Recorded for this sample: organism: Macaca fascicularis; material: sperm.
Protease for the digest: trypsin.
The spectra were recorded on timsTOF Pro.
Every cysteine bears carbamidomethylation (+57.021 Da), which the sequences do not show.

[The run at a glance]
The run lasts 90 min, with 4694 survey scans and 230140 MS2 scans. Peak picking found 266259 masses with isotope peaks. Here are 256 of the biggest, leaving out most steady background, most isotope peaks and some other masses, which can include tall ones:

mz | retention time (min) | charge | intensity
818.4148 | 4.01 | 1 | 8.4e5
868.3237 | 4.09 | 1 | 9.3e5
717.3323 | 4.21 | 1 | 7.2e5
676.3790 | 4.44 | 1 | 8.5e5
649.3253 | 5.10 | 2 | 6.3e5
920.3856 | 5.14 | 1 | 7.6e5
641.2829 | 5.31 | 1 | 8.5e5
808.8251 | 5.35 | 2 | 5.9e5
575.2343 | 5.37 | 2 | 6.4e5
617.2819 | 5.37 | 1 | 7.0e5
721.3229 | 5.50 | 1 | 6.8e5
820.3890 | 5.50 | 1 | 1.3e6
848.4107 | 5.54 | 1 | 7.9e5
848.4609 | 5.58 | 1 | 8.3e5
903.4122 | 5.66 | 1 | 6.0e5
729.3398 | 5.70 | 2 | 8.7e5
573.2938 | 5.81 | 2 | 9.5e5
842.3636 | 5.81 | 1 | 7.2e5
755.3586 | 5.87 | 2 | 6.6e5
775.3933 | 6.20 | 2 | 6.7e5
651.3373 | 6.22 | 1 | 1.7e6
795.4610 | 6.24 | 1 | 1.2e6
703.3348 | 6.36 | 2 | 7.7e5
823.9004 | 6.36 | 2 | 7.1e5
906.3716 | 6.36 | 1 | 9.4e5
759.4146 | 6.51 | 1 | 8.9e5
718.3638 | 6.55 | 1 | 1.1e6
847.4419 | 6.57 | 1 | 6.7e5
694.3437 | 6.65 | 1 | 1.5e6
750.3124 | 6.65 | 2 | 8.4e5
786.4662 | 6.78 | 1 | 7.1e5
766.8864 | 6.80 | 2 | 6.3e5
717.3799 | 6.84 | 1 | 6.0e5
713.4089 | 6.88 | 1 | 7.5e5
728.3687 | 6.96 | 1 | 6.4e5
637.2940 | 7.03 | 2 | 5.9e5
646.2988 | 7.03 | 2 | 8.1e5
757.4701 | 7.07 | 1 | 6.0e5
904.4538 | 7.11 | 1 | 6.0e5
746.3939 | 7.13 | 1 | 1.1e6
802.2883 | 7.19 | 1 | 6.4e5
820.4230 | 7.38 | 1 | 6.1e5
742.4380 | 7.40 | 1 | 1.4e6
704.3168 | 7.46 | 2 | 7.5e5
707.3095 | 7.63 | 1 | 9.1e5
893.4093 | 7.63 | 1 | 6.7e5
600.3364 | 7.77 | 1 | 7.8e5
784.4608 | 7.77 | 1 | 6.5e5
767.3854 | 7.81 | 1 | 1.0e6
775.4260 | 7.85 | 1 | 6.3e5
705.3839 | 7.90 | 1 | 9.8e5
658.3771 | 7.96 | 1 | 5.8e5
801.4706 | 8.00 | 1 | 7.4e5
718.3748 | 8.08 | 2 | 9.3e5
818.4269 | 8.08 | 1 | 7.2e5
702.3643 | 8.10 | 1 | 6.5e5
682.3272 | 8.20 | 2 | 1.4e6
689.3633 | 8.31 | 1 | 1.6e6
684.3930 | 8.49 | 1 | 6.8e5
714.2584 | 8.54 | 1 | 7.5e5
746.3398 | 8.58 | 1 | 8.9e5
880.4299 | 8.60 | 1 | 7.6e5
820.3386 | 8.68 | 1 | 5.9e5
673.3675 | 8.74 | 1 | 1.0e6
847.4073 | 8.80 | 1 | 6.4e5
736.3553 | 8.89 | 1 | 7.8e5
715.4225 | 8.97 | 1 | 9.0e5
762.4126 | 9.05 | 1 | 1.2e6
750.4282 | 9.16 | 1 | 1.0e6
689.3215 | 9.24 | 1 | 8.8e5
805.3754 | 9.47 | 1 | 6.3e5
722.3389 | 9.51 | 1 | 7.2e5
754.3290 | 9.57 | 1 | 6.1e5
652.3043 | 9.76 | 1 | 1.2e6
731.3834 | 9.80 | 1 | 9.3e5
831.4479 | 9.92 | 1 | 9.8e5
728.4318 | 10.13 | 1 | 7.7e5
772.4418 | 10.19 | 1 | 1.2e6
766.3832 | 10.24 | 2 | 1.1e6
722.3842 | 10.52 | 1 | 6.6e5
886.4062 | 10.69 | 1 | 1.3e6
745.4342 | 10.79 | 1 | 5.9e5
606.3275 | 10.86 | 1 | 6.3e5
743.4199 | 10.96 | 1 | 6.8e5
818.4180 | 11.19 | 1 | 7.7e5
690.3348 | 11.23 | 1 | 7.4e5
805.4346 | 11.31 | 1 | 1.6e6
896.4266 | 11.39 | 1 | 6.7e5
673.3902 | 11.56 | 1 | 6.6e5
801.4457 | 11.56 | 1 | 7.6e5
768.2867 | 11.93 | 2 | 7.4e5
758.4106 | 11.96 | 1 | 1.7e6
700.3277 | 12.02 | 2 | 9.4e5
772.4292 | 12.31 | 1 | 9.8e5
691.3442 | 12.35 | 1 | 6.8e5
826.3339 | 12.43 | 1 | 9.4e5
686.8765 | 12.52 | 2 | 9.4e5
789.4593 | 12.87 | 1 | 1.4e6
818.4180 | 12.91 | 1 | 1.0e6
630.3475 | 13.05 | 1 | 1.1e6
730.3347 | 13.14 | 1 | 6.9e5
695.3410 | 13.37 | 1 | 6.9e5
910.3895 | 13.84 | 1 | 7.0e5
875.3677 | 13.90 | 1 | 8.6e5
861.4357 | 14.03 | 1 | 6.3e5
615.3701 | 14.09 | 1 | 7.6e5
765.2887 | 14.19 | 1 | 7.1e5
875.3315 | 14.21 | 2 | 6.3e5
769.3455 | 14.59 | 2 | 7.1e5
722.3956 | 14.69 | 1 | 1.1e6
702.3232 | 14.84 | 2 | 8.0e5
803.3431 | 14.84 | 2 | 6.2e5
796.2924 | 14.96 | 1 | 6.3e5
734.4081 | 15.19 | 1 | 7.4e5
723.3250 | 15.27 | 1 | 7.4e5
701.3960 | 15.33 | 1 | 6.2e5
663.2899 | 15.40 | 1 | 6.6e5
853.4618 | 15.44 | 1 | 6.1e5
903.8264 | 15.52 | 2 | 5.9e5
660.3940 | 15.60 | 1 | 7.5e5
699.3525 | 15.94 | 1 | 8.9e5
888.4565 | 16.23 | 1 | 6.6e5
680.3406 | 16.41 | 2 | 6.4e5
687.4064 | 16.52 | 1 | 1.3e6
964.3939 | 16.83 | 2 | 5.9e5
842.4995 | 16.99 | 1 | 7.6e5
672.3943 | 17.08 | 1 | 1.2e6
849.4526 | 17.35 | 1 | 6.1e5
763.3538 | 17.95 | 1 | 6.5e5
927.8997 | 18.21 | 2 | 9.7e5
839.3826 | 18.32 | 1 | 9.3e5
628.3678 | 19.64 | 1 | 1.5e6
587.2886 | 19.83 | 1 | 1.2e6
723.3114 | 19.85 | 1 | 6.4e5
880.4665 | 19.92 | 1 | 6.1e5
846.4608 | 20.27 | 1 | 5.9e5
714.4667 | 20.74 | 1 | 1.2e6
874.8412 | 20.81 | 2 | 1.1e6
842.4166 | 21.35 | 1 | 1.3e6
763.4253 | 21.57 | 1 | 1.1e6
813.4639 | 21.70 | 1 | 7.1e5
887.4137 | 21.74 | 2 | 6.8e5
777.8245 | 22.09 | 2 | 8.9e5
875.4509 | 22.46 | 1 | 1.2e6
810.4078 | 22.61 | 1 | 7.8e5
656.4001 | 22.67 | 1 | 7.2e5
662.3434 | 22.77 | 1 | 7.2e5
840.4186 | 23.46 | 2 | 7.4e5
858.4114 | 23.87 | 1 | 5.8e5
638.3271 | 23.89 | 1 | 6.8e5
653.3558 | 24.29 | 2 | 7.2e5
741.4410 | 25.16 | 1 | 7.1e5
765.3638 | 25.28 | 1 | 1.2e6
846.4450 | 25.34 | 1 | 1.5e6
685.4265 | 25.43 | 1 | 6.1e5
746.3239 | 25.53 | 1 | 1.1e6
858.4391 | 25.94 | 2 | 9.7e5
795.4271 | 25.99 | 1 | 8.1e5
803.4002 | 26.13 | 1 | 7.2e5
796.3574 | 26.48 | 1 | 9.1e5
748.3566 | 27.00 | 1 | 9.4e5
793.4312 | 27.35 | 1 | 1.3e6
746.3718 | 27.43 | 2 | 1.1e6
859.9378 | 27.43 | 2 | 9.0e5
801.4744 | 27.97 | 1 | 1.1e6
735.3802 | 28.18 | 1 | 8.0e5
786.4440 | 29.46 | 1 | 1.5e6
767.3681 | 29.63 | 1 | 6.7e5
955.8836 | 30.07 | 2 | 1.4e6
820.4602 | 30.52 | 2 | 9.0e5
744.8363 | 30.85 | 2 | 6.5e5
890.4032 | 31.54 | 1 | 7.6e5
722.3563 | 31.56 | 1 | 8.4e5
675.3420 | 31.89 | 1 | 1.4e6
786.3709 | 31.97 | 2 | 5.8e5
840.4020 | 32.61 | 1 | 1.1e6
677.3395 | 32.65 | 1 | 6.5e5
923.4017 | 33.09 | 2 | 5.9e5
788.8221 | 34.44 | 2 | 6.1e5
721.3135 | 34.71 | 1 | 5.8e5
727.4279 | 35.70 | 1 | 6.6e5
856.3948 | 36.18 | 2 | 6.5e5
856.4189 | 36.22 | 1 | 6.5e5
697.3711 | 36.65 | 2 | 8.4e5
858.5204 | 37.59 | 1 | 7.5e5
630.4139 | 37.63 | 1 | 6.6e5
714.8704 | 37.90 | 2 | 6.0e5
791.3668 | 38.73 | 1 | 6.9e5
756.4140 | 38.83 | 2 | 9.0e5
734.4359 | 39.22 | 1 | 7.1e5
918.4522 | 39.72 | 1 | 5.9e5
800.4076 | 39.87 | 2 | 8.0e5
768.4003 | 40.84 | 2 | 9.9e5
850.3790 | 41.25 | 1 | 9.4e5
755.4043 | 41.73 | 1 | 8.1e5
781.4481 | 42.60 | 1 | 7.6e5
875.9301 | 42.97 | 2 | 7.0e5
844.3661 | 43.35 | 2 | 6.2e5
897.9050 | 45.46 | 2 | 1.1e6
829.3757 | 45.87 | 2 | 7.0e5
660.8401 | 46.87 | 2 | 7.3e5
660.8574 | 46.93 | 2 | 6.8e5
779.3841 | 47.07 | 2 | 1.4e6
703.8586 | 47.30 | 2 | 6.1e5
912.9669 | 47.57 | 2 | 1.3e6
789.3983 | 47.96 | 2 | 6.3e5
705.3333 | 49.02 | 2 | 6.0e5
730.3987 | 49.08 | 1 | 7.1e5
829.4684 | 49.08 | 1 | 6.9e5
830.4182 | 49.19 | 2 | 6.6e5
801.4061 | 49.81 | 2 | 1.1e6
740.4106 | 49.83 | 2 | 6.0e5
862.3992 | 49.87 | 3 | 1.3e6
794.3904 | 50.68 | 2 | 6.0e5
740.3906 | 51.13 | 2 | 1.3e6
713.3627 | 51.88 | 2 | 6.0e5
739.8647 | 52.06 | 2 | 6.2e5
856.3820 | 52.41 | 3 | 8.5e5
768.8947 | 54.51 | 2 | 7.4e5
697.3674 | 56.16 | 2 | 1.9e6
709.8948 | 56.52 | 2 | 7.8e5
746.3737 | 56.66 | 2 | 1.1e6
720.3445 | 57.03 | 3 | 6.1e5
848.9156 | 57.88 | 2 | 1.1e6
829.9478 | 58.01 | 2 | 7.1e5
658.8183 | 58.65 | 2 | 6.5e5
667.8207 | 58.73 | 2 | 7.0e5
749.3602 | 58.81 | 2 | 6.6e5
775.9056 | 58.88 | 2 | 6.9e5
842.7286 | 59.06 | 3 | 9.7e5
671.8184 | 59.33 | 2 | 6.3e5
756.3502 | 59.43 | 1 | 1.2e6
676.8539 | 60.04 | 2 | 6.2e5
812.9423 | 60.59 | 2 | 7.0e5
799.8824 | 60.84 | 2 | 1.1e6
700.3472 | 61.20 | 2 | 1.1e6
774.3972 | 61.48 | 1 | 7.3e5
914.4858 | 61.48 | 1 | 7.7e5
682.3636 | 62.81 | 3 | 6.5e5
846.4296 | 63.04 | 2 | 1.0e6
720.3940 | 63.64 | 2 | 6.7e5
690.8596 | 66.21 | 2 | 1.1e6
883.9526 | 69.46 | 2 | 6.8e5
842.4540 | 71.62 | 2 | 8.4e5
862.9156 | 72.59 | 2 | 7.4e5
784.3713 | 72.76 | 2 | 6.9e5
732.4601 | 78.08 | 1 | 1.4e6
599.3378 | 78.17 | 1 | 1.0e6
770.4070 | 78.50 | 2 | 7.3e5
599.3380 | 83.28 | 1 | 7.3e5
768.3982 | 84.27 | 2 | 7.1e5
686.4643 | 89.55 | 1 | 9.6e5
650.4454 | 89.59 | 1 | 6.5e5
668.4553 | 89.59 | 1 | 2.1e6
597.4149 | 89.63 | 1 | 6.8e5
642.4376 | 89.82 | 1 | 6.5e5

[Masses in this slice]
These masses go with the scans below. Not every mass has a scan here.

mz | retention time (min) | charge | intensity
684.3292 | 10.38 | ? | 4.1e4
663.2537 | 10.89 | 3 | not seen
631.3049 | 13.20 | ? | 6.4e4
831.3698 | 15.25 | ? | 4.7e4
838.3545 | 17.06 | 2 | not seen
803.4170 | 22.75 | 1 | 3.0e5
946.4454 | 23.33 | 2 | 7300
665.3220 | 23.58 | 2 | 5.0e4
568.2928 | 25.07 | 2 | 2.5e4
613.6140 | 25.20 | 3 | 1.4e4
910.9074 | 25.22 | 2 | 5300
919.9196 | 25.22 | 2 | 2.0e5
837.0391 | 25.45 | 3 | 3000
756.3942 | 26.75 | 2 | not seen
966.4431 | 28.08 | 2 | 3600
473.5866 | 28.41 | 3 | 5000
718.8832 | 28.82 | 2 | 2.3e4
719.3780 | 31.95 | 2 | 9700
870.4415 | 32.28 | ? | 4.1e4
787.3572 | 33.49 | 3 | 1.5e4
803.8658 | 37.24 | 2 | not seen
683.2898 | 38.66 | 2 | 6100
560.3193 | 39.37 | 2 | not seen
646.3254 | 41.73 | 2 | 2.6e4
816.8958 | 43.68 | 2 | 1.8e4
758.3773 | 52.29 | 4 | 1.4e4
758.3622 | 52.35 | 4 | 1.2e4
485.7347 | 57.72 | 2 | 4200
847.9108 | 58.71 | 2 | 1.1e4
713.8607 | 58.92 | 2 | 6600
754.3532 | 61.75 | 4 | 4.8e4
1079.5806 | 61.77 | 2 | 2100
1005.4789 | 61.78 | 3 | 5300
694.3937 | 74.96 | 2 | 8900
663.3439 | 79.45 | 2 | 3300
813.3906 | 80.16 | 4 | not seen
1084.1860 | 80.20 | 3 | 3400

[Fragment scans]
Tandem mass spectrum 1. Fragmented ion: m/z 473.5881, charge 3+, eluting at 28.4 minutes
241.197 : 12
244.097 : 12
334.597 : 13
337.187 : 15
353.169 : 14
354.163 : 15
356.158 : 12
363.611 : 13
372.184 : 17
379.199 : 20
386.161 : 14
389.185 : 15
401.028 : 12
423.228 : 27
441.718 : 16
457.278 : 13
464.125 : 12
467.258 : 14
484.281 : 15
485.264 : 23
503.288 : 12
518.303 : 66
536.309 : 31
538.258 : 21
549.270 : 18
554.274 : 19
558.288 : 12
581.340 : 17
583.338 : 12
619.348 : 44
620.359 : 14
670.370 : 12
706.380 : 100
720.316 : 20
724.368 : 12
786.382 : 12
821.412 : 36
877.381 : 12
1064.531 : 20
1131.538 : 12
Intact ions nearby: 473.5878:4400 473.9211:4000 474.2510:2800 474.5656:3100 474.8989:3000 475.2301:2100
Likeliest peptide: IKNEIDST(-h2o)LTFR
Est. probability: 0.85
Lower-ranked matches: something unlisted - 0.15
Fragment assignments: internal-KNE 372.184 | y3 423.228 | b4-H2O 467.258 | b4 485.264 | y4-H2O 518.303 | y4 536.309 | y5 619.348 | y6 706.380 | y7 821.412

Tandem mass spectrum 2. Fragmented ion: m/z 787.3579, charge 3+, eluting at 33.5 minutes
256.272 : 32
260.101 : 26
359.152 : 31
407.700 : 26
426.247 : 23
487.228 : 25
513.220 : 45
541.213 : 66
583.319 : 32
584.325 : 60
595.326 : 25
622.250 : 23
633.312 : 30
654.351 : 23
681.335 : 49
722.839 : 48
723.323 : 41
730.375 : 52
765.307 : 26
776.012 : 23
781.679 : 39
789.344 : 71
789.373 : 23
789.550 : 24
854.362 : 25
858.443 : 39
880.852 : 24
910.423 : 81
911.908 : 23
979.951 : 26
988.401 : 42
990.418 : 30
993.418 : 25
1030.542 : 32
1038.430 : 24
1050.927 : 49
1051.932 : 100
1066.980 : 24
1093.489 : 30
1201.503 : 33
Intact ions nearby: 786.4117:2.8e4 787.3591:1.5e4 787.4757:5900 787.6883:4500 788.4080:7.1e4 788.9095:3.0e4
Likeliest peptide: SGMQHPGSAGGAYETAQHFADIK
Est. probability: 0.90
Fragment assignments: a5 513.220 | b5 541.213 | y6 730.375 | b8-NH3 765.307 | precursor-NH3^3 781.679 | y7 858.443 | y18^2 910.423 | b20^2 993.418 | y9 1030.542 | b12 1038.430 | b21^2 1050.927 | b13 1201.503

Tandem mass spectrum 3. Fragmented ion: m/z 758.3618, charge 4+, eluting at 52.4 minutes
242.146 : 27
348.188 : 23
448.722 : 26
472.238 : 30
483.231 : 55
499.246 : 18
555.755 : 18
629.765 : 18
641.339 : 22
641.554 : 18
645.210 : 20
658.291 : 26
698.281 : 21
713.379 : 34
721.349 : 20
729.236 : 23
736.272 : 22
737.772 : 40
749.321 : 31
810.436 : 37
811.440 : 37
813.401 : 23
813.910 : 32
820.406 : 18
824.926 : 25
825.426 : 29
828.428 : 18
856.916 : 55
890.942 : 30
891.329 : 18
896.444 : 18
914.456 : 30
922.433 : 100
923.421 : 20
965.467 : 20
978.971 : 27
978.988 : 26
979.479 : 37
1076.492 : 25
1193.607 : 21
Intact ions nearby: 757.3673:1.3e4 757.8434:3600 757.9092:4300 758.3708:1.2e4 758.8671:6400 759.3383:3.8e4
Likeliest peptide: IQAIDATNSCIMSIGFDHM(ox)VGLQHVEK
Est. probability: 0.90
Fragment assignments: b2 242.146 | b7 713.379 | y7 810.436 | y7+i 811.440 | y14^2 813.401 | y15^2 856.916 | b9-H2O 896.444 | b9 914.456 | y16^2 922.433 | y17^2 978.988 | y10 1193.607

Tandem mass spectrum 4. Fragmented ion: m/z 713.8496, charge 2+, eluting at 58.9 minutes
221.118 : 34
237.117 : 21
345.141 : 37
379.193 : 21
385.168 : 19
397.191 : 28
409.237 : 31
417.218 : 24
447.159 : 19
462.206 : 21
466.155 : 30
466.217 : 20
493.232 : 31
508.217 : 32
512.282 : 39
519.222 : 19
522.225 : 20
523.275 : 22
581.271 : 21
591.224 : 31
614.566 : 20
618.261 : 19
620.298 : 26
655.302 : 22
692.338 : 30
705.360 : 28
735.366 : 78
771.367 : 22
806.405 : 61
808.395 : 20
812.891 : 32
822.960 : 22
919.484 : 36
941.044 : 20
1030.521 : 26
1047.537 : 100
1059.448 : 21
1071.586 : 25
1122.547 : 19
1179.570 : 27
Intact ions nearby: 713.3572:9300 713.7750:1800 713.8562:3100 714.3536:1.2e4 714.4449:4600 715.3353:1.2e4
Likeliest peptide: TFMQLALENMTK
Est. probability: 0.90
Fragment assignments: y3 379.193 | y4 493.232 | b4 508.217 | y10-NH3^2 581.271 | b6 692.338 | y6 735.366 | y7 806.405 | y8 919.484 | y9-NH3 1030.521 | y9 1047.537

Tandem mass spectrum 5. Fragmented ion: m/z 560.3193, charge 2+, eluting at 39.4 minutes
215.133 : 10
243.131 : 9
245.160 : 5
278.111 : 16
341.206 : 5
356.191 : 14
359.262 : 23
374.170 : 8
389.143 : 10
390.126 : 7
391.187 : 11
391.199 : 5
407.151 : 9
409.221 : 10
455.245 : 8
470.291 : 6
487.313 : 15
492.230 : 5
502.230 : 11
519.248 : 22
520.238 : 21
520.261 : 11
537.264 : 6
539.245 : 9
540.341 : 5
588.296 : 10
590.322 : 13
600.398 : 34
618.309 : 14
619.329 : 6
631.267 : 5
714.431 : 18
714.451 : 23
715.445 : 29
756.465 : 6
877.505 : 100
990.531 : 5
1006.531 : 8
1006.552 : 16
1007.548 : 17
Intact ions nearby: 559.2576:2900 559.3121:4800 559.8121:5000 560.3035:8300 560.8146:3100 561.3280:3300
Likeliest peptide: LEYNLQVLK
Est. probability: 0.98
Fragment assignments: a2 215.133 | b2 243.131 | internal-YN 278.111 | internal-NLQ 356.191 | y3 359.262 | internal-EYN-H2O 389.143 | internal-EYN 407.151 | y4-NH3 470.291 | y4 487.313 | b4-H2O 502.230 | internal-YNLQ 519.248 | b4 520.238 | y5 600.398 | y6 714.451 | y7 877.505 | y8 1006.552 | y8+i 1007.548

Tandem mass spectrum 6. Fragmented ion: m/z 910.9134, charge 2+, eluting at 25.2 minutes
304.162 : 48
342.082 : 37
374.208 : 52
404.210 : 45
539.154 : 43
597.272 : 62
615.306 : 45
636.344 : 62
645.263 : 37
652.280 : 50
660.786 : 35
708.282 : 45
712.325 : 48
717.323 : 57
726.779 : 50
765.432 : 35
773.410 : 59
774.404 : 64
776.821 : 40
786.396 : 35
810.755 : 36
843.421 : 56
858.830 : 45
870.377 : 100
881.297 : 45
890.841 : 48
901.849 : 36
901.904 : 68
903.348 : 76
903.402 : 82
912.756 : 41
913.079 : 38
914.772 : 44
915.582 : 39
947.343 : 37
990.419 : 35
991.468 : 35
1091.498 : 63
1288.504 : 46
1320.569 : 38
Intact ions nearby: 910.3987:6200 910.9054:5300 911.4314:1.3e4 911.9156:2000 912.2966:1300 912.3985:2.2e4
Likeliest peptide: (pyro)-EYILNDTGCHYVGAAR
Est. probability: 0.35
Lower-ranked matches: something unlisted - 0.65
Fragment assignments: y4 374.208 | b5 615.306 | y6 636.344 | y12-NH3^2 652.280 | y12^2 660.786 | b6-H2O 712.325 | y13^2 717.323 | y7 773.410 | b8-H2O 870.377 | precursor-H2O^2 901.904 | y10 1091.498 | y12 1320.569

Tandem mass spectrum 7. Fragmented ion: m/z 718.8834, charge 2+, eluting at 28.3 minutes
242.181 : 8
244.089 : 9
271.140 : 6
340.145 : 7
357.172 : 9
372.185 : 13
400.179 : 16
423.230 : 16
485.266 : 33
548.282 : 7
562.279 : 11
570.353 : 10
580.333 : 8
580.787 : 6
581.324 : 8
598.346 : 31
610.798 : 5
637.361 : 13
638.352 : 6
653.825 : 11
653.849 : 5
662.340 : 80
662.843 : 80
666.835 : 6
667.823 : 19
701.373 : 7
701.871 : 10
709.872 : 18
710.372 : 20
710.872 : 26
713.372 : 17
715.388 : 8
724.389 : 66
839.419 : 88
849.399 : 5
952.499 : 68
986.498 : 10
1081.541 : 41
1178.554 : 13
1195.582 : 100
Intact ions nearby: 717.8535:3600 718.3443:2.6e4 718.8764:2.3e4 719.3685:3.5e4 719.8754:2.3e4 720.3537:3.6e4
Against scan 1, this peptide measures about 18.01 Da heavier. The peaks in common include scan 1's b4 and y3. Shifted by that mass: that scan's y5 to 637.361, y6 to 724.389, y7 to 839.419.
Likeliest peptide: IKNEIDSTLTFR
Est. probability: 0.99
Fragment assignments: b2 242.181 | internal-NE 244.089 | internal-NEI 357.172 | internal-KNE 372.185 | y3 423.230 | b4 485.266 | a5 570.353 | b5-H2O 580.333 | b5-NH3 581.324 | b5 598.346 | y5 637.361 | y11-NH3^2 653.825 | y11^2 662.340 | y11^2+i 662.843 | precursor-H2O^2 709.872 | precursor-NH3^2 710.372 | precursor-NH3^2+i 710.872 | b6 713.372 | y6 724.389 | y7 839.419 | y8 952.499 | y9 1081.541 | y10-NH3 1178.554 | y10 1195.582

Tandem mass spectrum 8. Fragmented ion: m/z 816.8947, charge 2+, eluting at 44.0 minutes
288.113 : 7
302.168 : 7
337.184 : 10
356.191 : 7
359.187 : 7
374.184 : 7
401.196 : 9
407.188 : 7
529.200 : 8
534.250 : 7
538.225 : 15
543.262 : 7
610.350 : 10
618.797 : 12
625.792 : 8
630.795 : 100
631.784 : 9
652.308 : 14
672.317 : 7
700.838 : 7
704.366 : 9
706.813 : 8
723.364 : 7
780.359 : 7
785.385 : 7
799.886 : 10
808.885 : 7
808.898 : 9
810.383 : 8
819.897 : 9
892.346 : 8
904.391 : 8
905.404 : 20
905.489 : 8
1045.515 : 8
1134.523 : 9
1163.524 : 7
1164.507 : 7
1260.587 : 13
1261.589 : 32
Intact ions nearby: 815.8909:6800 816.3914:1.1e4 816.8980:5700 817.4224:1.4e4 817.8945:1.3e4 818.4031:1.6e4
Likeliest peptide: ALSTPPNTAELMEMK
Est. probability: 0.90
Fragment assignments: internal-LST 302.168 | y3 407.188 | y4 538.225 | y11^2 630.795 | y12-H2O^2 672.317 | y6 780.359 | y10 1163.524 | y11 1260.587

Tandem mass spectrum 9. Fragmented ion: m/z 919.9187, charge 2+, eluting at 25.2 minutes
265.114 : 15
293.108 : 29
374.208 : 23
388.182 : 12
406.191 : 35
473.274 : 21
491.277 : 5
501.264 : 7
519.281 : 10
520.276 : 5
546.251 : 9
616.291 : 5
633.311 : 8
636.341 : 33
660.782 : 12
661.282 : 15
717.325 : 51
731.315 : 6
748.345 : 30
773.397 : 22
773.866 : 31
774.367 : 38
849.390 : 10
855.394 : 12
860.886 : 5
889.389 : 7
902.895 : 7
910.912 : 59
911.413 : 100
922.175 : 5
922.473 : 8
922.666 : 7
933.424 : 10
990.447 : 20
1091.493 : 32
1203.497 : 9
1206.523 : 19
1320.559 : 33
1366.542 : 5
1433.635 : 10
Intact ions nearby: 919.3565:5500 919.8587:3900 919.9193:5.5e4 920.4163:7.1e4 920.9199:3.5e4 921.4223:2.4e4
Likeliest peptide: EYILNDTGCHYVGAAR
Est. probability: 0.99
Fragment assignments: a2 265.114 | b2 293.108 | y4 374.208 | b3-H2O 388.182 | b3 406.191 | y5 473.274 | a4 491.277 | b4-H2O 501.264 | b4 519.281 | y10^2 546.251 | b5-NH3 616.291 | b5 633.311 | y6 636.341 | y12^2 660.782 | y12^2+i 661.282 | y13^2 717.325 | b6-NH3 731.315 | b6 748.345 | y7 773.397 | y14^2 773.866 | y14^2+i 774.367 | b7 849.390 | y15^2 855.394 | b8-NH3 889.389 | precursor-H2O^2 910.912 | precursor-NH3^2 911.413 | y8 933.424 | y9 990.447 | y10 1091.493 | b10 1203.497 | y11 1206.523 | y12 1320.559 | b11 1366.542 | y13 1433.635

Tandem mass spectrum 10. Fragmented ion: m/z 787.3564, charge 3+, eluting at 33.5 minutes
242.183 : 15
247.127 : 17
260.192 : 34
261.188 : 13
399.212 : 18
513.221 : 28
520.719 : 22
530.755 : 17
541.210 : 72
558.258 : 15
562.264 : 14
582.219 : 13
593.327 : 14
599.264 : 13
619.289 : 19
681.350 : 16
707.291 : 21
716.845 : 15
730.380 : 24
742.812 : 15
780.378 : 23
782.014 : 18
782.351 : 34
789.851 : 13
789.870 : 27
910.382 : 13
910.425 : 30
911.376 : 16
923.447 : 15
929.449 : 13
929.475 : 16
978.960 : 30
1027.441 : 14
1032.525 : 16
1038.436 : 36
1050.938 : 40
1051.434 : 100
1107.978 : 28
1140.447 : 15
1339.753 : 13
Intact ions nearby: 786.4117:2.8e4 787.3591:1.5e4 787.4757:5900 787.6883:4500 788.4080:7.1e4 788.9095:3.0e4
Same precursor as scan 2 and at about the same time. Recurring here: that scan's b5, b12, b21^2, y6 and y18^2.
Likeliest peptide: SGMQHPGSAGGAYETAQHFADIK
Est. probability: 0.90
Fragment assignments: y2-H2O 242.183 | y2 260.192 | a5 513.221 | b5 541.210 | y5 593.327 | b15-H2O^2 707.291 | y13-H2O^2 716.845 | y6 730.380 | b16-H2O^2 742.812 | y15^2 789.870 | b10 910.382 | y18^2 910.425 | y8 929.475 | y19^2 978.960 | b12 1038.436 | b21^2 1050.938

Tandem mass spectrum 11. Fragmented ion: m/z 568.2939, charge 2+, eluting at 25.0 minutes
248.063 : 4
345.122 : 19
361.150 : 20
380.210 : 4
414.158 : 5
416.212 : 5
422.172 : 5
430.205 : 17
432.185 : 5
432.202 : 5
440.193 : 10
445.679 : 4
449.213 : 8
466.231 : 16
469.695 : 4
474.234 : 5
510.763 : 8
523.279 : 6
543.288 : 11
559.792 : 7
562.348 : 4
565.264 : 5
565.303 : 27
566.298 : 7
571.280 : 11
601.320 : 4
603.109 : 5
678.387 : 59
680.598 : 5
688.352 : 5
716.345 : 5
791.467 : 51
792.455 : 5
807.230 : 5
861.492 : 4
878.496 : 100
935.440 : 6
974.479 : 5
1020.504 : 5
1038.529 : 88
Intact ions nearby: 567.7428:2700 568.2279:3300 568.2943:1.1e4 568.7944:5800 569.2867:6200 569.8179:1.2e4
Likeliest peptide: PCSLLVYQR
Est. probability: 0.99
Fragment assignments: b3 345.122 | internal-CSL 361.150 | b4-H2O 440.193 | y3-NH3 449.213 | y3 466.231 | internal-CSLL 474.234 | y8-H2O^2 510.763 | a5 543.288 | y4 565.303 | b5 571.280 | y5 678.387 | y6 791.467 | y7 878.496 | y8-H2O 1020.504 | y8 1038.529

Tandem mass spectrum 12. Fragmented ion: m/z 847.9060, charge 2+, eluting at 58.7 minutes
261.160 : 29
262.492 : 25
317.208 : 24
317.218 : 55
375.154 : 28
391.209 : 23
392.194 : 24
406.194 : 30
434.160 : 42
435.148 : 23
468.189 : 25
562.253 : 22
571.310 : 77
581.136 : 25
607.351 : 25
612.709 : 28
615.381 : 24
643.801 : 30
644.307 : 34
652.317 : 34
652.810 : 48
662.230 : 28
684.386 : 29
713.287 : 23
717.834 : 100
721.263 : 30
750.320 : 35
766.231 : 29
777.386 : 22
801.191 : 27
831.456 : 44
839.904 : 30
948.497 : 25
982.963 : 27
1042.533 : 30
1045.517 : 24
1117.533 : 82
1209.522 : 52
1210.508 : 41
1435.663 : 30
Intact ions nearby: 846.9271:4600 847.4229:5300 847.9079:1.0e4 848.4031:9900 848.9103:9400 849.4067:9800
Likeliest peptide: LFMWGDNSEGQIGLK
Est. probability: 0.99
Fragment assignments: b2 261.160 | y3 317.218 | b3 392.194 | y6 615.381 | y12-NH3^2 643.801 | y12-NH3^2+i 644.307 | y12^2 652.317 | y13^2 717.834 | b6 750.320 | y8 831.456 | y11 1117.533

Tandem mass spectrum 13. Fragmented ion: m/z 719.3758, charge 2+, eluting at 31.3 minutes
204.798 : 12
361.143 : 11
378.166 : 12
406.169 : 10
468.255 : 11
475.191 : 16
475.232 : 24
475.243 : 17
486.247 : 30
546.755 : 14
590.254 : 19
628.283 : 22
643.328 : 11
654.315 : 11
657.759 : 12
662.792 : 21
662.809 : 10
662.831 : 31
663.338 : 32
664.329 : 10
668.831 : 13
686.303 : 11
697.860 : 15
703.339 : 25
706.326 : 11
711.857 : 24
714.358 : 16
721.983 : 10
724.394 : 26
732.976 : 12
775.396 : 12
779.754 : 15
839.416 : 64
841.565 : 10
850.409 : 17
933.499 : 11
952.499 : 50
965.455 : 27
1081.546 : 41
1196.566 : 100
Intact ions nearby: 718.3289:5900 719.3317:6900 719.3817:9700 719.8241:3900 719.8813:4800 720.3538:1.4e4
Against scan 7, the neutral mass is about 0.98 Da heavier. Shared peaks include scan 7's y6, y7, y8 and y9. Moved by the same mass, divided by the ion's charge: that scan's b4 to 486.247, b6 to 714.358, y10 to 1196.566, y11^2 to 662.831.
Likeliest peptide: IKN(deam)EIDSTLTFR
Est. probability: 0.99
Fragment assignments: b4 486.247 | y11-NH3^2 654.315 | y11^2 662.831 | y11^2+i 663.338 | b6 714.358 | y6 724.394 | y7 839.416 | y8 952.499 | y9 1081.546 | y10 1196.566

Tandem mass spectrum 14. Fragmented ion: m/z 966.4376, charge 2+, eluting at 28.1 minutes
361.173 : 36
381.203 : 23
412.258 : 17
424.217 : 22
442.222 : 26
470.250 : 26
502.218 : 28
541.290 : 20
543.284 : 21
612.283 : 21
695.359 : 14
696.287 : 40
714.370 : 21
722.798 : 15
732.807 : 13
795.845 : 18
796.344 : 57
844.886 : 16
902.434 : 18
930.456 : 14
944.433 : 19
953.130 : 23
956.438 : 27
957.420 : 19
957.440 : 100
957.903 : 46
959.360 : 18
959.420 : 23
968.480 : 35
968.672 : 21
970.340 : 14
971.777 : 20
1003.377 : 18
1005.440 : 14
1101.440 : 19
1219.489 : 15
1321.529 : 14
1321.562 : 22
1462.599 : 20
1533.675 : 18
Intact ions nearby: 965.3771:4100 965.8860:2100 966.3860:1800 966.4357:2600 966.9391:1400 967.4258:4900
Likeliest peptide: EVLGAAATTDYNNNHEGR
Est. probability: 0.65
Lower-ranked matches: something unlisted - 0.35
Fragment assignments: y3 361.173 | b4-H2O 381.203 | b5 470.250 | b6 541.290 | y5 612.283 | b8-H2O 695.359 | y12^2 696.287 | y13-H2O^2 722.798 | y15^2 795.845 | precursor-H2O^2 957.440 | y9-NH3 1101.440 | y10 1219.489 | y13 1462.599 | y14 1533.675

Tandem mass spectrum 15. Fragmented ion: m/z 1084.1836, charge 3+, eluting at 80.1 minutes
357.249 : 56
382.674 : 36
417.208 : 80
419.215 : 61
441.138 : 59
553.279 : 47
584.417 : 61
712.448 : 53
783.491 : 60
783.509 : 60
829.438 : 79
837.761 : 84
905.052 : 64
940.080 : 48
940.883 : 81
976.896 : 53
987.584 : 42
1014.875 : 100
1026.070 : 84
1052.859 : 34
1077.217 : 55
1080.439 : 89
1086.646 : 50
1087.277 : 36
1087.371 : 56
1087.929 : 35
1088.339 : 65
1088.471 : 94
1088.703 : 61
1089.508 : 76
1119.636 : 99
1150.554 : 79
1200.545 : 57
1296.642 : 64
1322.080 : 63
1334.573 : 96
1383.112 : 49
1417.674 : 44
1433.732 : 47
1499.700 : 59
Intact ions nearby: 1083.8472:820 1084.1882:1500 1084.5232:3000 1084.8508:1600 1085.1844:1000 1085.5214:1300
Likeliest peptide: PGVYYGQCSEICGANHSFMPIVAELIPLK
Est. probability: 0.60
Lower-ranked matches: something unlisted - 0.40
Fragment assignments: y3 357.249 | b4 417.208 | y6 712.448 | y7 783.491 | b17^2 940.883 | b24^2 1334.573 | y25^2 1417.674

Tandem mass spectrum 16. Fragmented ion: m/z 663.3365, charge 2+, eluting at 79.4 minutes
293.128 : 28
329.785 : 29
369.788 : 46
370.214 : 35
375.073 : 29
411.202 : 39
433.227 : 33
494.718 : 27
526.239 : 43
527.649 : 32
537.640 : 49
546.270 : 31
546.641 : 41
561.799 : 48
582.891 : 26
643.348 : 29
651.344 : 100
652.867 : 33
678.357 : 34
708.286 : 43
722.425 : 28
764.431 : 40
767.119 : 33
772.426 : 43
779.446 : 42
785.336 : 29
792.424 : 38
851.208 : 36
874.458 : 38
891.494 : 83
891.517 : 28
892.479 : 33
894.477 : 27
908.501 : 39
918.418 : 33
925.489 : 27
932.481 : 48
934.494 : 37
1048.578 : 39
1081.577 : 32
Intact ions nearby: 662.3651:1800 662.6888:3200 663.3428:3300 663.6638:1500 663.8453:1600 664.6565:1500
Likeliest peptide: no peptide assigned

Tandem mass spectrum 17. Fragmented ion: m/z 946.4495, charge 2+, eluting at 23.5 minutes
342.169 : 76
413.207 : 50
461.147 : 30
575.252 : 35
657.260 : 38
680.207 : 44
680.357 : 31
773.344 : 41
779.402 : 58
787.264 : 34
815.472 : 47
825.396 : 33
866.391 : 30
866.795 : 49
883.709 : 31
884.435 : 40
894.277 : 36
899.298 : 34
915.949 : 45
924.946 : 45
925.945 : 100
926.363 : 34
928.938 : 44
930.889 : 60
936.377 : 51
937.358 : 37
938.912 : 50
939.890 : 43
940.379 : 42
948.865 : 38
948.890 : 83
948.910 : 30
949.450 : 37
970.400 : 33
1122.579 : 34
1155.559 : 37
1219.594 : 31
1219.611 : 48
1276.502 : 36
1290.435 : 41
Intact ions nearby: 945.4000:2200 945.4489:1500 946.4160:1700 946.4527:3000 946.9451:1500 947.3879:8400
Likeliest peptide: no peptide assigned

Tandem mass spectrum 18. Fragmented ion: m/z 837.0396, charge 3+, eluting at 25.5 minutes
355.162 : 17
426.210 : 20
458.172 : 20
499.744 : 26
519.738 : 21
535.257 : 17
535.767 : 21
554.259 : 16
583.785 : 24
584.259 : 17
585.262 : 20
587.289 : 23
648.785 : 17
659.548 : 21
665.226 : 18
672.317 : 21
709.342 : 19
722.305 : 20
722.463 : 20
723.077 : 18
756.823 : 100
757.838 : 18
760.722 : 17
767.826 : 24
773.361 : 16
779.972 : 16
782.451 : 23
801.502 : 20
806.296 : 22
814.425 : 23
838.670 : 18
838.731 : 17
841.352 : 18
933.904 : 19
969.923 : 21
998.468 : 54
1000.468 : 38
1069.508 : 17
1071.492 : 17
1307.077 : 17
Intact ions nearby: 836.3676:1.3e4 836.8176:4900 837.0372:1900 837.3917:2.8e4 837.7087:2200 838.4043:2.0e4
Likeliest peptide: VSHTFHMPTEESGAPQEGDDLPK
Est. probability: 0.90
Fragment assignments: y9^2 499.744 | b9^2 519.738 | y10^2 535.257 | b5-H2O 554.259 | b10^2 584.259 | y5 587.289 | b11^2 648.785 | b6 709.342 | y7 773.361 | y9 998.468 | y10 1069.508

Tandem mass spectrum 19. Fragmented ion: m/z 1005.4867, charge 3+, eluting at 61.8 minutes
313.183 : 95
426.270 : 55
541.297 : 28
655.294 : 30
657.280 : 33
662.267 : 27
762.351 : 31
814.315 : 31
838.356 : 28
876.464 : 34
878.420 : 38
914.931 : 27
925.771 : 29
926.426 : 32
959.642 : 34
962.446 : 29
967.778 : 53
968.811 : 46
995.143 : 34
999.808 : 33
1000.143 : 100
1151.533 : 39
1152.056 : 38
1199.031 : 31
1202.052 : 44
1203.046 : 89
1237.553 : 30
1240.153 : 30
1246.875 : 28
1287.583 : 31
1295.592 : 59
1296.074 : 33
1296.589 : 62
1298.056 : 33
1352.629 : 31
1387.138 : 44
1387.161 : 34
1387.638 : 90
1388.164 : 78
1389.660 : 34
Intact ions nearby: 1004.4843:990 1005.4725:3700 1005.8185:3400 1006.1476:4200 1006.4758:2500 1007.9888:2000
Likeliest peptide: IQAIDATNSCIMSIGFDHMVGLQHVEK
Est. probability: 0.60
Lower-ranked matches: something unlisted - 0.40
Fragment assignments: b3 313.183 | b4 426.270 | b5 541.297 | precursor-NH3^3 999.808 | precursor-NH3^3+i 1000.143 | y20^2 1151.533 | y21^2 1202.052 | y25^2 1387.161 | b13-H2O 1387.638

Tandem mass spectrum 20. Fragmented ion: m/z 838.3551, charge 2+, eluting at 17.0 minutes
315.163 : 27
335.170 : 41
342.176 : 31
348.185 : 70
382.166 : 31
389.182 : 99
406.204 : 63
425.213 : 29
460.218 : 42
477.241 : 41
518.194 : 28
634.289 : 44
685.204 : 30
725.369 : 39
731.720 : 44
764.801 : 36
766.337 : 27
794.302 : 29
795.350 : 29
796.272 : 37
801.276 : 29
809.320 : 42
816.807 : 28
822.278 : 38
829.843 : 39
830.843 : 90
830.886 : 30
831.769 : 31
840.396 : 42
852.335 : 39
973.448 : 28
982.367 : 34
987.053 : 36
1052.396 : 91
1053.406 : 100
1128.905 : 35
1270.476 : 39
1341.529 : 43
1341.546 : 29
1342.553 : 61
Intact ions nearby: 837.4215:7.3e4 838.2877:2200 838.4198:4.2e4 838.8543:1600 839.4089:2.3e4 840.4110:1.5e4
Likeliest peptide: YK(carb)AAFAECCQAADK
Est. probability: 0.35
Lower-ranked matches: something unlisted - 0.65
Fragment assignments: y3-H2O 315.163 | b2 335.170 | b3-NH3 389.182 | b3 406.204 | b4-NH3 460.218 | b4 477.241 | y9-NH3^2 518.194 | precursor-NH3^2 829.843 | y7 852.335 | y9 1052.396 | y9+i 1053.406 | y12 1341.546

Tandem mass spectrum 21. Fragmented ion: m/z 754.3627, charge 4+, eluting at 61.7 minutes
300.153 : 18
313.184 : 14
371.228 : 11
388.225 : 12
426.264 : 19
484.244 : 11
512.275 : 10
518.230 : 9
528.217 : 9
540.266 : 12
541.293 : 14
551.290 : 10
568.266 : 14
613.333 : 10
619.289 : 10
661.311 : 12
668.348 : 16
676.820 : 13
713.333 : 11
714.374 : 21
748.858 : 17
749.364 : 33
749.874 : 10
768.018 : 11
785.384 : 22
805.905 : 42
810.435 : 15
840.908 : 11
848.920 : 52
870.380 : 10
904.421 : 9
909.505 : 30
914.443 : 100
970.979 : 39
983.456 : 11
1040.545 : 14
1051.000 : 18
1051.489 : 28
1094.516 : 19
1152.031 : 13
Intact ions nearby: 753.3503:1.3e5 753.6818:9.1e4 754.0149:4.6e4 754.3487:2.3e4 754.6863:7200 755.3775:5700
Relative to scan 3, this peptide measures about 16.00 Da lighter. The peaks in common include that scan's b9 and y7. Shifted by that mass, divided by the ion's charge: that scan's y15^2 to 848.920, y17^2 to 970.979.
Likeliest peptide: IQAIDATNSCIMSIGFDHMVGLQHVEK
Est. probability: 0.99
Fragment assignments: internal-AID 300.153 | b3 313.184 | b4 426.264 | y4 512.275 | b5 541.293 | y13^2 748.858 | y20^3 768.018 | y7 810.435 | y15^2 848.920 | y8 909.505 | b9 914.443 | y17^2 970.979 | y9 1040.545 | y18^2 1051.000 | y19^2 1094.516
Apparently also in the isolation window: AVISPDGECSIDDLSFYVNR, 3+, precursor 753.01. Ions: b4 371.228 | y3 388.225 | y4 551.290 | y6 785.384

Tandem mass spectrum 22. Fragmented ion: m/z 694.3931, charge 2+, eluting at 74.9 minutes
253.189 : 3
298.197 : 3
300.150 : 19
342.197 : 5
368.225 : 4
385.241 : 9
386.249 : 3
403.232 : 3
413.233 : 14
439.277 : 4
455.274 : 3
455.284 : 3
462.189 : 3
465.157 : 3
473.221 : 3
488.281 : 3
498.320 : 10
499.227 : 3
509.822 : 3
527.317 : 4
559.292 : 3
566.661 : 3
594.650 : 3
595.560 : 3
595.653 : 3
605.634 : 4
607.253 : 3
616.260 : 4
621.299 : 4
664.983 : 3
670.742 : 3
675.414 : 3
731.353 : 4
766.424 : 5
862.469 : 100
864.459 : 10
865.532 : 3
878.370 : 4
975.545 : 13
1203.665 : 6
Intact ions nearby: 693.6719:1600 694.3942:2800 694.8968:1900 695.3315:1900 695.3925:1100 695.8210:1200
Likeliest peptide: LADLLPSVFGSLR
Est. probability: 0.70
Lower-ranked matches: something unlisted - 0.30
Fragment assignments: b3 300.150 | internal-DLL 342.197 | a4 385.241 | b4 413.233 | y9^2 488.281 | y8 862.469 | y9 975.545 | y11 1203.665

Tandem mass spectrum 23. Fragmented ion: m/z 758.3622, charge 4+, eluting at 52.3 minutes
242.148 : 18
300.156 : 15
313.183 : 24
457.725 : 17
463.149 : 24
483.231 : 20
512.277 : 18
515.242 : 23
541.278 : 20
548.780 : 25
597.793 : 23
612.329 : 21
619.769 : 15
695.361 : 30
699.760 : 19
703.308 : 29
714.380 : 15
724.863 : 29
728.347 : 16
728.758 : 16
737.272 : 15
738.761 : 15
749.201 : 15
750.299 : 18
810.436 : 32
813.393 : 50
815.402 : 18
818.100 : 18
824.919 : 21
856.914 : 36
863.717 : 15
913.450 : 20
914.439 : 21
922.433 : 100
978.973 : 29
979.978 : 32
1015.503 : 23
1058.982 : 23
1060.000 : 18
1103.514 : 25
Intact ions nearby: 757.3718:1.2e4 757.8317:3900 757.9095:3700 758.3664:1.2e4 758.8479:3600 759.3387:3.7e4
The same precursor as scan 3 and at about the same time. The peaks in common include that scan's b2, b9, y7, y14^2, y15^2, y16^2 and y17^2.
Likeliest peptide: IQAIDATNSCIMSIGFDHM(ox)VGLQHVEK
Est. probability: 0.90
Fragment assignments: b2 242.148 | b3 313.183 | y4 512.277 | b6 612.329 | b7-H2O 695.361 | y12^2 728.347 | y7 810.436 | y14^2 813.393 | y15-CH4SO^2 824.919 | y15^2 856.914 | b9 914.439 | y16^2 922.433 | y17^2 978.973 | y18^2 1058.982

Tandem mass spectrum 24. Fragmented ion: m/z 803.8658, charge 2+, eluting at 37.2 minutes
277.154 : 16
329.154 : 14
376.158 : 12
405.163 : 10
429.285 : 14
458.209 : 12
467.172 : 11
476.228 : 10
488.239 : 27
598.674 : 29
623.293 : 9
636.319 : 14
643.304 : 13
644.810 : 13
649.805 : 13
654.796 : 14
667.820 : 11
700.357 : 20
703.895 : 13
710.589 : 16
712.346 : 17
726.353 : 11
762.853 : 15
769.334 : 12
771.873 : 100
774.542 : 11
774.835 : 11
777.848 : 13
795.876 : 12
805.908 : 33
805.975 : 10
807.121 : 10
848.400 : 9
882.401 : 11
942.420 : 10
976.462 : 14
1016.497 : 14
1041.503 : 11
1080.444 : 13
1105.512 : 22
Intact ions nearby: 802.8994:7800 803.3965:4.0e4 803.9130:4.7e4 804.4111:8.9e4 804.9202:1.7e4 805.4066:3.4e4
Likeliest peptide: unidentified

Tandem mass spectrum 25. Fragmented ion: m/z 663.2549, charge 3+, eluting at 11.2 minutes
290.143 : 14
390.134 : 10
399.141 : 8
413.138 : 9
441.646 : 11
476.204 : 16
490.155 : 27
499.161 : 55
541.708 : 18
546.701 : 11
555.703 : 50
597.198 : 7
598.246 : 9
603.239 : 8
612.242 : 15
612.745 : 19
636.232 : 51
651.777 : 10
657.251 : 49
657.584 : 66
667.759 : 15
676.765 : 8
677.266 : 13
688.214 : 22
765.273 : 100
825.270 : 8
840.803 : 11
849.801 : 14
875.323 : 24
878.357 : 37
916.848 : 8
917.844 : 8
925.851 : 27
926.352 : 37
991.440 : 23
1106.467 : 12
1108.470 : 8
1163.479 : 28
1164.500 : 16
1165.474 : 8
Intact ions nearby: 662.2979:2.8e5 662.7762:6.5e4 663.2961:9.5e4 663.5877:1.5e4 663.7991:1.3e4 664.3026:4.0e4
Likeliest peptide: HTECCHGDLLECADDR
Est. probability: 0.99
Fragment assignments: y2 290.143 | b6^2 413.138 | b7^2 441.646 | y4 476.204 | b8-H2O^2 490.155 | b8^2 499.161 | b9-H2O^2 546.701 | b9^2 555.703 | b10-H2O^2 603.239 | b10^2 612.242 | b10^2+i 612.745 | y5 636.232 | precursor-H2O^3 657.251 | precursor-NH3^3 657.584 | b11-H2O^2 667.759 | b11^2 676.765 | b11^2+i 677.266 | b5 688.214 | y6 765.273 | b6 825.270 | b14-H2O^2 840.803 | b14^2 849.801 | y14^2 875.323 | y7 878.357 | y15-H2O^2 916.848 | y15^2 925.851 | y15^2+i 926.352 | y8 991.440 | y9 1106.467 | y10 1163.479

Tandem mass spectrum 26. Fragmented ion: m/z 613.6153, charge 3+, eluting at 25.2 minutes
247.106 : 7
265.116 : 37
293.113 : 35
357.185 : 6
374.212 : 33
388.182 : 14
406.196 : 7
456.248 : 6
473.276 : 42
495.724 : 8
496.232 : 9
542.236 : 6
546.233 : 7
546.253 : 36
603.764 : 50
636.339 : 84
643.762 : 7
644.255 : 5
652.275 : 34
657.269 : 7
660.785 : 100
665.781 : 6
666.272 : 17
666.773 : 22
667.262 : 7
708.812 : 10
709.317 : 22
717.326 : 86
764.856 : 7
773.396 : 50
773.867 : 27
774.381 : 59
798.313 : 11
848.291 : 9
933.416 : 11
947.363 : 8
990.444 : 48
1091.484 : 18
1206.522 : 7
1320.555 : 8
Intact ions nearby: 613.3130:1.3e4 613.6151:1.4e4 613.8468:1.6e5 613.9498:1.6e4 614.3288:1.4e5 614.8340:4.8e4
Same neutral mass as scan 9, at another charge and at about the same time. Recurring here: that scan's y9, y10, y10^2, y11, y12, y12^2, y13^2 and y14^2.
Likeliest peptide: EYILNDTGCHYVGAAR
Est. probability: 0.99
Fragment assignments: a2 265.116 | b2 293.113 | y4-NH3 357.185 | y4 374.212 | b3-H2O 388.182 | b3 406.196 | y5-NH3 456.248 | y5 473.276 | y9^2 495.724 | y10^2 546.253 | y11^2 603.764 | y6 636.339 | y12-NH3^2 652.275 | y12^2 660.785 | y13-NH3^2 708.812 | y13^2 717.326 | y14-H2O^2 764.856 | y7 773.396 | y14^2 773.867 | y8 933.416 | y9 990.444 | y10 1091.484 | y11 1206.522 | y12 1320.555

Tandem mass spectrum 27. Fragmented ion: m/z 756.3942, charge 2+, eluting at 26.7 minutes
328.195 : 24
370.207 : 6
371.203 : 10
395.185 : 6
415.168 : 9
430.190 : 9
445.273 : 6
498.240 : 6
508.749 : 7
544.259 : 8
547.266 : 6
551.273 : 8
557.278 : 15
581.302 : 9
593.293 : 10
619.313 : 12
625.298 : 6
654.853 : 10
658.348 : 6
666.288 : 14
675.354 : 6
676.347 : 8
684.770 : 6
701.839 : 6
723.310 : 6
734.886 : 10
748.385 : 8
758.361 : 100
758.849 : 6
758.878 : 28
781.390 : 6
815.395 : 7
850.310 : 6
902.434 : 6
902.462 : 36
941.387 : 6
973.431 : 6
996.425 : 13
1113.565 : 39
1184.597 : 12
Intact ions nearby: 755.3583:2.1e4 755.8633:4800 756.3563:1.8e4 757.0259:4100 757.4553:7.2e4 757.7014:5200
Likeliest peptide: GVK(carb)APNPSVSQAWK
Est. probability: 0.40
Lower-ranked matches: something unlisted - 0.60
Fragment assignments: b3 328.195 | y9^2 508.749 | y10^2 557.278 | b12-H2O^2 581.302 | b6-NH3 593.293 | y5 619.313 | y8 902.462 | y10 1113.565 | y11 1184.597

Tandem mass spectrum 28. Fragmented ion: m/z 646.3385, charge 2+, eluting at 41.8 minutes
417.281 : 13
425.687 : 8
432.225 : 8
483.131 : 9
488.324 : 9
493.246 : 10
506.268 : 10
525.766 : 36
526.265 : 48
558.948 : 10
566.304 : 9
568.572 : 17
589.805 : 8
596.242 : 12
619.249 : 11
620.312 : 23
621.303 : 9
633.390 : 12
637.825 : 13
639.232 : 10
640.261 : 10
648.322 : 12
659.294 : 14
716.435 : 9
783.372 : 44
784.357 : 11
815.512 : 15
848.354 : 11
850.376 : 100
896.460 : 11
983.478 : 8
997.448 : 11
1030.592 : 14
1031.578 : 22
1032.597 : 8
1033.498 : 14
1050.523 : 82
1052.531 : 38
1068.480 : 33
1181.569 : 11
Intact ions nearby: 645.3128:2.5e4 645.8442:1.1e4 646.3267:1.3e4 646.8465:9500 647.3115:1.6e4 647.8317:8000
Likeliest peptide: QIPGIYNSPFR
Est. probability: 0.90
Fragment assignments: y4 506.268 | y9^2 525.766 | y5 620.312 | precursor-NH3^2 637.825 | y6 783.372 | y7 896.460 | y9-NH3 1033.498 | y9 1050.523

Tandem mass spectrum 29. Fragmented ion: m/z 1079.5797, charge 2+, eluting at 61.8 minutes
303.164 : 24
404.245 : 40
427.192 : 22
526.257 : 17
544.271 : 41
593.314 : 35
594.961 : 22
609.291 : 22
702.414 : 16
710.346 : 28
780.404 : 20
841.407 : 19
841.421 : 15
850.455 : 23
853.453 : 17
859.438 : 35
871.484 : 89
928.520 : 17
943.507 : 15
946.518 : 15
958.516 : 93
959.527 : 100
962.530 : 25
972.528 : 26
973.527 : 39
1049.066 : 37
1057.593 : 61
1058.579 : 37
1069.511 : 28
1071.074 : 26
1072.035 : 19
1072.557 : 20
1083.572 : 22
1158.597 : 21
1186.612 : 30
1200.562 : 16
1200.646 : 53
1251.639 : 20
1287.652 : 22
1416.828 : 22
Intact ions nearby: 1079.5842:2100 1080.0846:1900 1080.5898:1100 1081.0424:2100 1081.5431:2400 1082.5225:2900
Likeliest peptide: GSQLGTTTLLEVSPGLSTLQR
Est. probability: 0.90
Fragment assignments: b6-H2O 526.257 | b6 544.271 | b9-H2O 841.421 | b9 859.438 | y8 871.484 | y18^2 943.507 | y9 958.516 | y9+i 959.527 | b10 972.528 | y10 1057.593 | precursor-NH3^2 1071.074 | b11-H2O 1083.572 | y11 1186.612 | b12 1200.646 | b13 1287.652

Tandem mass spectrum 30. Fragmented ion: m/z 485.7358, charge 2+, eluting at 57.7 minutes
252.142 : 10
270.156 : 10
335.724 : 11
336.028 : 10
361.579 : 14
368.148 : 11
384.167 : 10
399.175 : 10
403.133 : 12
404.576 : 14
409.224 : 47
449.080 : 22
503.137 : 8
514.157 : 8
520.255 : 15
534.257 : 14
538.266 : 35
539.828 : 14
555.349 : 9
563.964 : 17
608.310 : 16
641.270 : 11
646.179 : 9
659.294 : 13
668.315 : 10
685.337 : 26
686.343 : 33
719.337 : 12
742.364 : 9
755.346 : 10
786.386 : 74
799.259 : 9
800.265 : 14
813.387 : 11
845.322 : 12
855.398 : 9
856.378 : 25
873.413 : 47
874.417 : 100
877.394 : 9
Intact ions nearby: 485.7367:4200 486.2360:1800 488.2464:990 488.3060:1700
Likeliest peptide: PSTFEPHR
Est. probability: 0.99
Fragment assignments: y3 409.224 | y4-H2O 520.255 | y4 538.266 | b6 659.294 | y5-NH3 668.315 | y5 685.337 | y6 786.386 | y7-H2O 855.398 | y7-NH3 856.378 | y7 873.413

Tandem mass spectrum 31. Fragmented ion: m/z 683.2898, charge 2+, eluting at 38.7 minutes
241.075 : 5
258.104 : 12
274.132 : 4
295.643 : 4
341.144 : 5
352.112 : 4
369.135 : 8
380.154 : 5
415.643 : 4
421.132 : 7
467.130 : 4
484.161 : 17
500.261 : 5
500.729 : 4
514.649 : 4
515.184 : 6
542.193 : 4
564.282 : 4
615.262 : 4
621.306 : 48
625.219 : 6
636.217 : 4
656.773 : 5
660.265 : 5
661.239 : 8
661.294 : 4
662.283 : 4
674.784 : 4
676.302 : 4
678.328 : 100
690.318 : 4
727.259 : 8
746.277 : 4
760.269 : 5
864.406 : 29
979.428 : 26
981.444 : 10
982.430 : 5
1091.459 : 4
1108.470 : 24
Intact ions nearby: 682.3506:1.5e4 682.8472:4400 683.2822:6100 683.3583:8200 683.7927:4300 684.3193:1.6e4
Likeliest peptide: EQEDWGPYWR
Est. probability: 0.99
Fragment assignments: b2 258.104 | b3-H2O 369.135 | b4-H2O 484.161 | y4 621.306 | y5-NH3 661.294 | y5 678.328 | b6-H2O 727.259 | y6 864.406 | y7 979.428 | y8 1108.470

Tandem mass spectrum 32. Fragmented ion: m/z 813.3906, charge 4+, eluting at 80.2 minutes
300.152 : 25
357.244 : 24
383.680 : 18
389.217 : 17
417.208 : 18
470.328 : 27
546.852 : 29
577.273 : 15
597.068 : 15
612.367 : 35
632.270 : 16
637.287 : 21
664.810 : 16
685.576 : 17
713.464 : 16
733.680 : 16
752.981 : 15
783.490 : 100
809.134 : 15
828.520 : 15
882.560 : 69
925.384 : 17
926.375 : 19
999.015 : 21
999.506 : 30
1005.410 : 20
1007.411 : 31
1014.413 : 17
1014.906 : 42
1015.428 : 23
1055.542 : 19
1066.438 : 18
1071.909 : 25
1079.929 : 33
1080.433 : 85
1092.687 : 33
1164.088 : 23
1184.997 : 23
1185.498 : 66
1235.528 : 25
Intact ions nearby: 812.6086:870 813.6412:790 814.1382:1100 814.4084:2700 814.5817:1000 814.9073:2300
Likeliest peptide: PGVYYGQCSEICGANHSFMPIVAELIPLK
Est. probability: 0.90
Fragment assignments: internal-VAE 300.152 | y3 357.244 | b4 417.208 | y4 470.328 | y10^2 546.852 | y11^2 612.367 | b6 637.287 | y7 783.490 | precursor-NH3^4 809.134 | y8 882.560 | b8 925.384 | y18^2 999.015 | b18-H2O^2 1005.410 | b18^2 1014.413 | y19^2 1055.542 | b19^2 1079.929 | y10 1092.687 | b21^2 1184.997

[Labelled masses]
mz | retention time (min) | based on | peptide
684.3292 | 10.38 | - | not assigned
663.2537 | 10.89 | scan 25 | HTECCHGDLLECADDR
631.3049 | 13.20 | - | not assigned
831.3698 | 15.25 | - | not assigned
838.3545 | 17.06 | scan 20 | YK(carb)AAFAECCQAADK (only a guess)
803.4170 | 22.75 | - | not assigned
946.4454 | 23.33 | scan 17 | not assigned
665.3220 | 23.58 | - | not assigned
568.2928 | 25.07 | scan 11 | PCSLLVYQR
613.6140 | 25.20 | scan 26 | EYILNDTGCHYVGAAR
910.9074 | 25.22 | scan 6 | (pyro)-EYILNDTGCHYVGAAR (only a guess)
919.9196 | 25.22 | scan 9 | EYILNDTGCHYVGAAR
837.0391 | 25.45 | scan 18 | VSHTFHMPTEESGAPQEGDDLPK
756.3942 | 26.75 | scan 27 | GVK(carb)APNPSVSQAWK (only a guess)
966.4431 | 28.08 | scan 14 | EVLGAAATTDYNNNHEGR (uncertain)
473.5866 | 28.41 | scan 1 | IKNEIDST(-h2o)LTFR
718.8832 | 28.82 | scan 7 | IKNEIDSTLTFR
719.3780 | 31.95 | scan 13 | IKN(deam)EIDSTLTFR
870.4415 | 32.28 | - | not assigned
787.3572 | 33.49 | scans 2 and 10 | SGMQHPGSAGGAYETAQHFADIK
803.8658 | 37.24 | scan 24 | not assigned
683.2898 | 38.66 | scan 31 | EQEDWGPYWR
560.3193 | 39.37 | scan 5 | LEYNLQVLK
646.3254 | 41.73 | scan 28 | QIPGIYNSPFR
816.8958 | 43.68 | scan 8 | ALSTPPNTAELMEMK
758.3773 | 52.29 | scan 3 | IQAIDATNSCIMSIGFDHM(ox)VGLQHVEK
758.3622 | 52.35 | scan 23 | IQAIDATNSCIMSIGFDHM(ox)VGLQHVEK
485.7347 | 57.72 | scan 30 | PSTFEPHR
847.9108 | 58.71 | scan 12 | LFMWGDNSEGQIGLK
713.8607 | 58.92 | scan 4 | TFMQLALENMTK
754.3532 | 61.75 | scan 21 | IQAIDATNSCIMSIGFDHMVGLQHVEK
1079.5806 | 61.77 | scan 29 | GSQLGTTTLLEVSPGLSTLQR
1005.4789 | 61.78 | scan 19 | IQAIDATNSCIMSIGFDHMVGLQHVEK (uncertain)
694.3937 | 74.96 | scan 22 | LADLLPSVFGSLR (uncertain)
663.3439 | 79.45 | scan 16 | not assigned
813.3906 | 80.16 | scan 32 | PGVYYGQCSEICGANHSFMPIVAELIPLK
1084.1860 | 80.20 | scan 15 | PGVYYGQCSEICGANHSFMPIVAELIPLK (uncertain)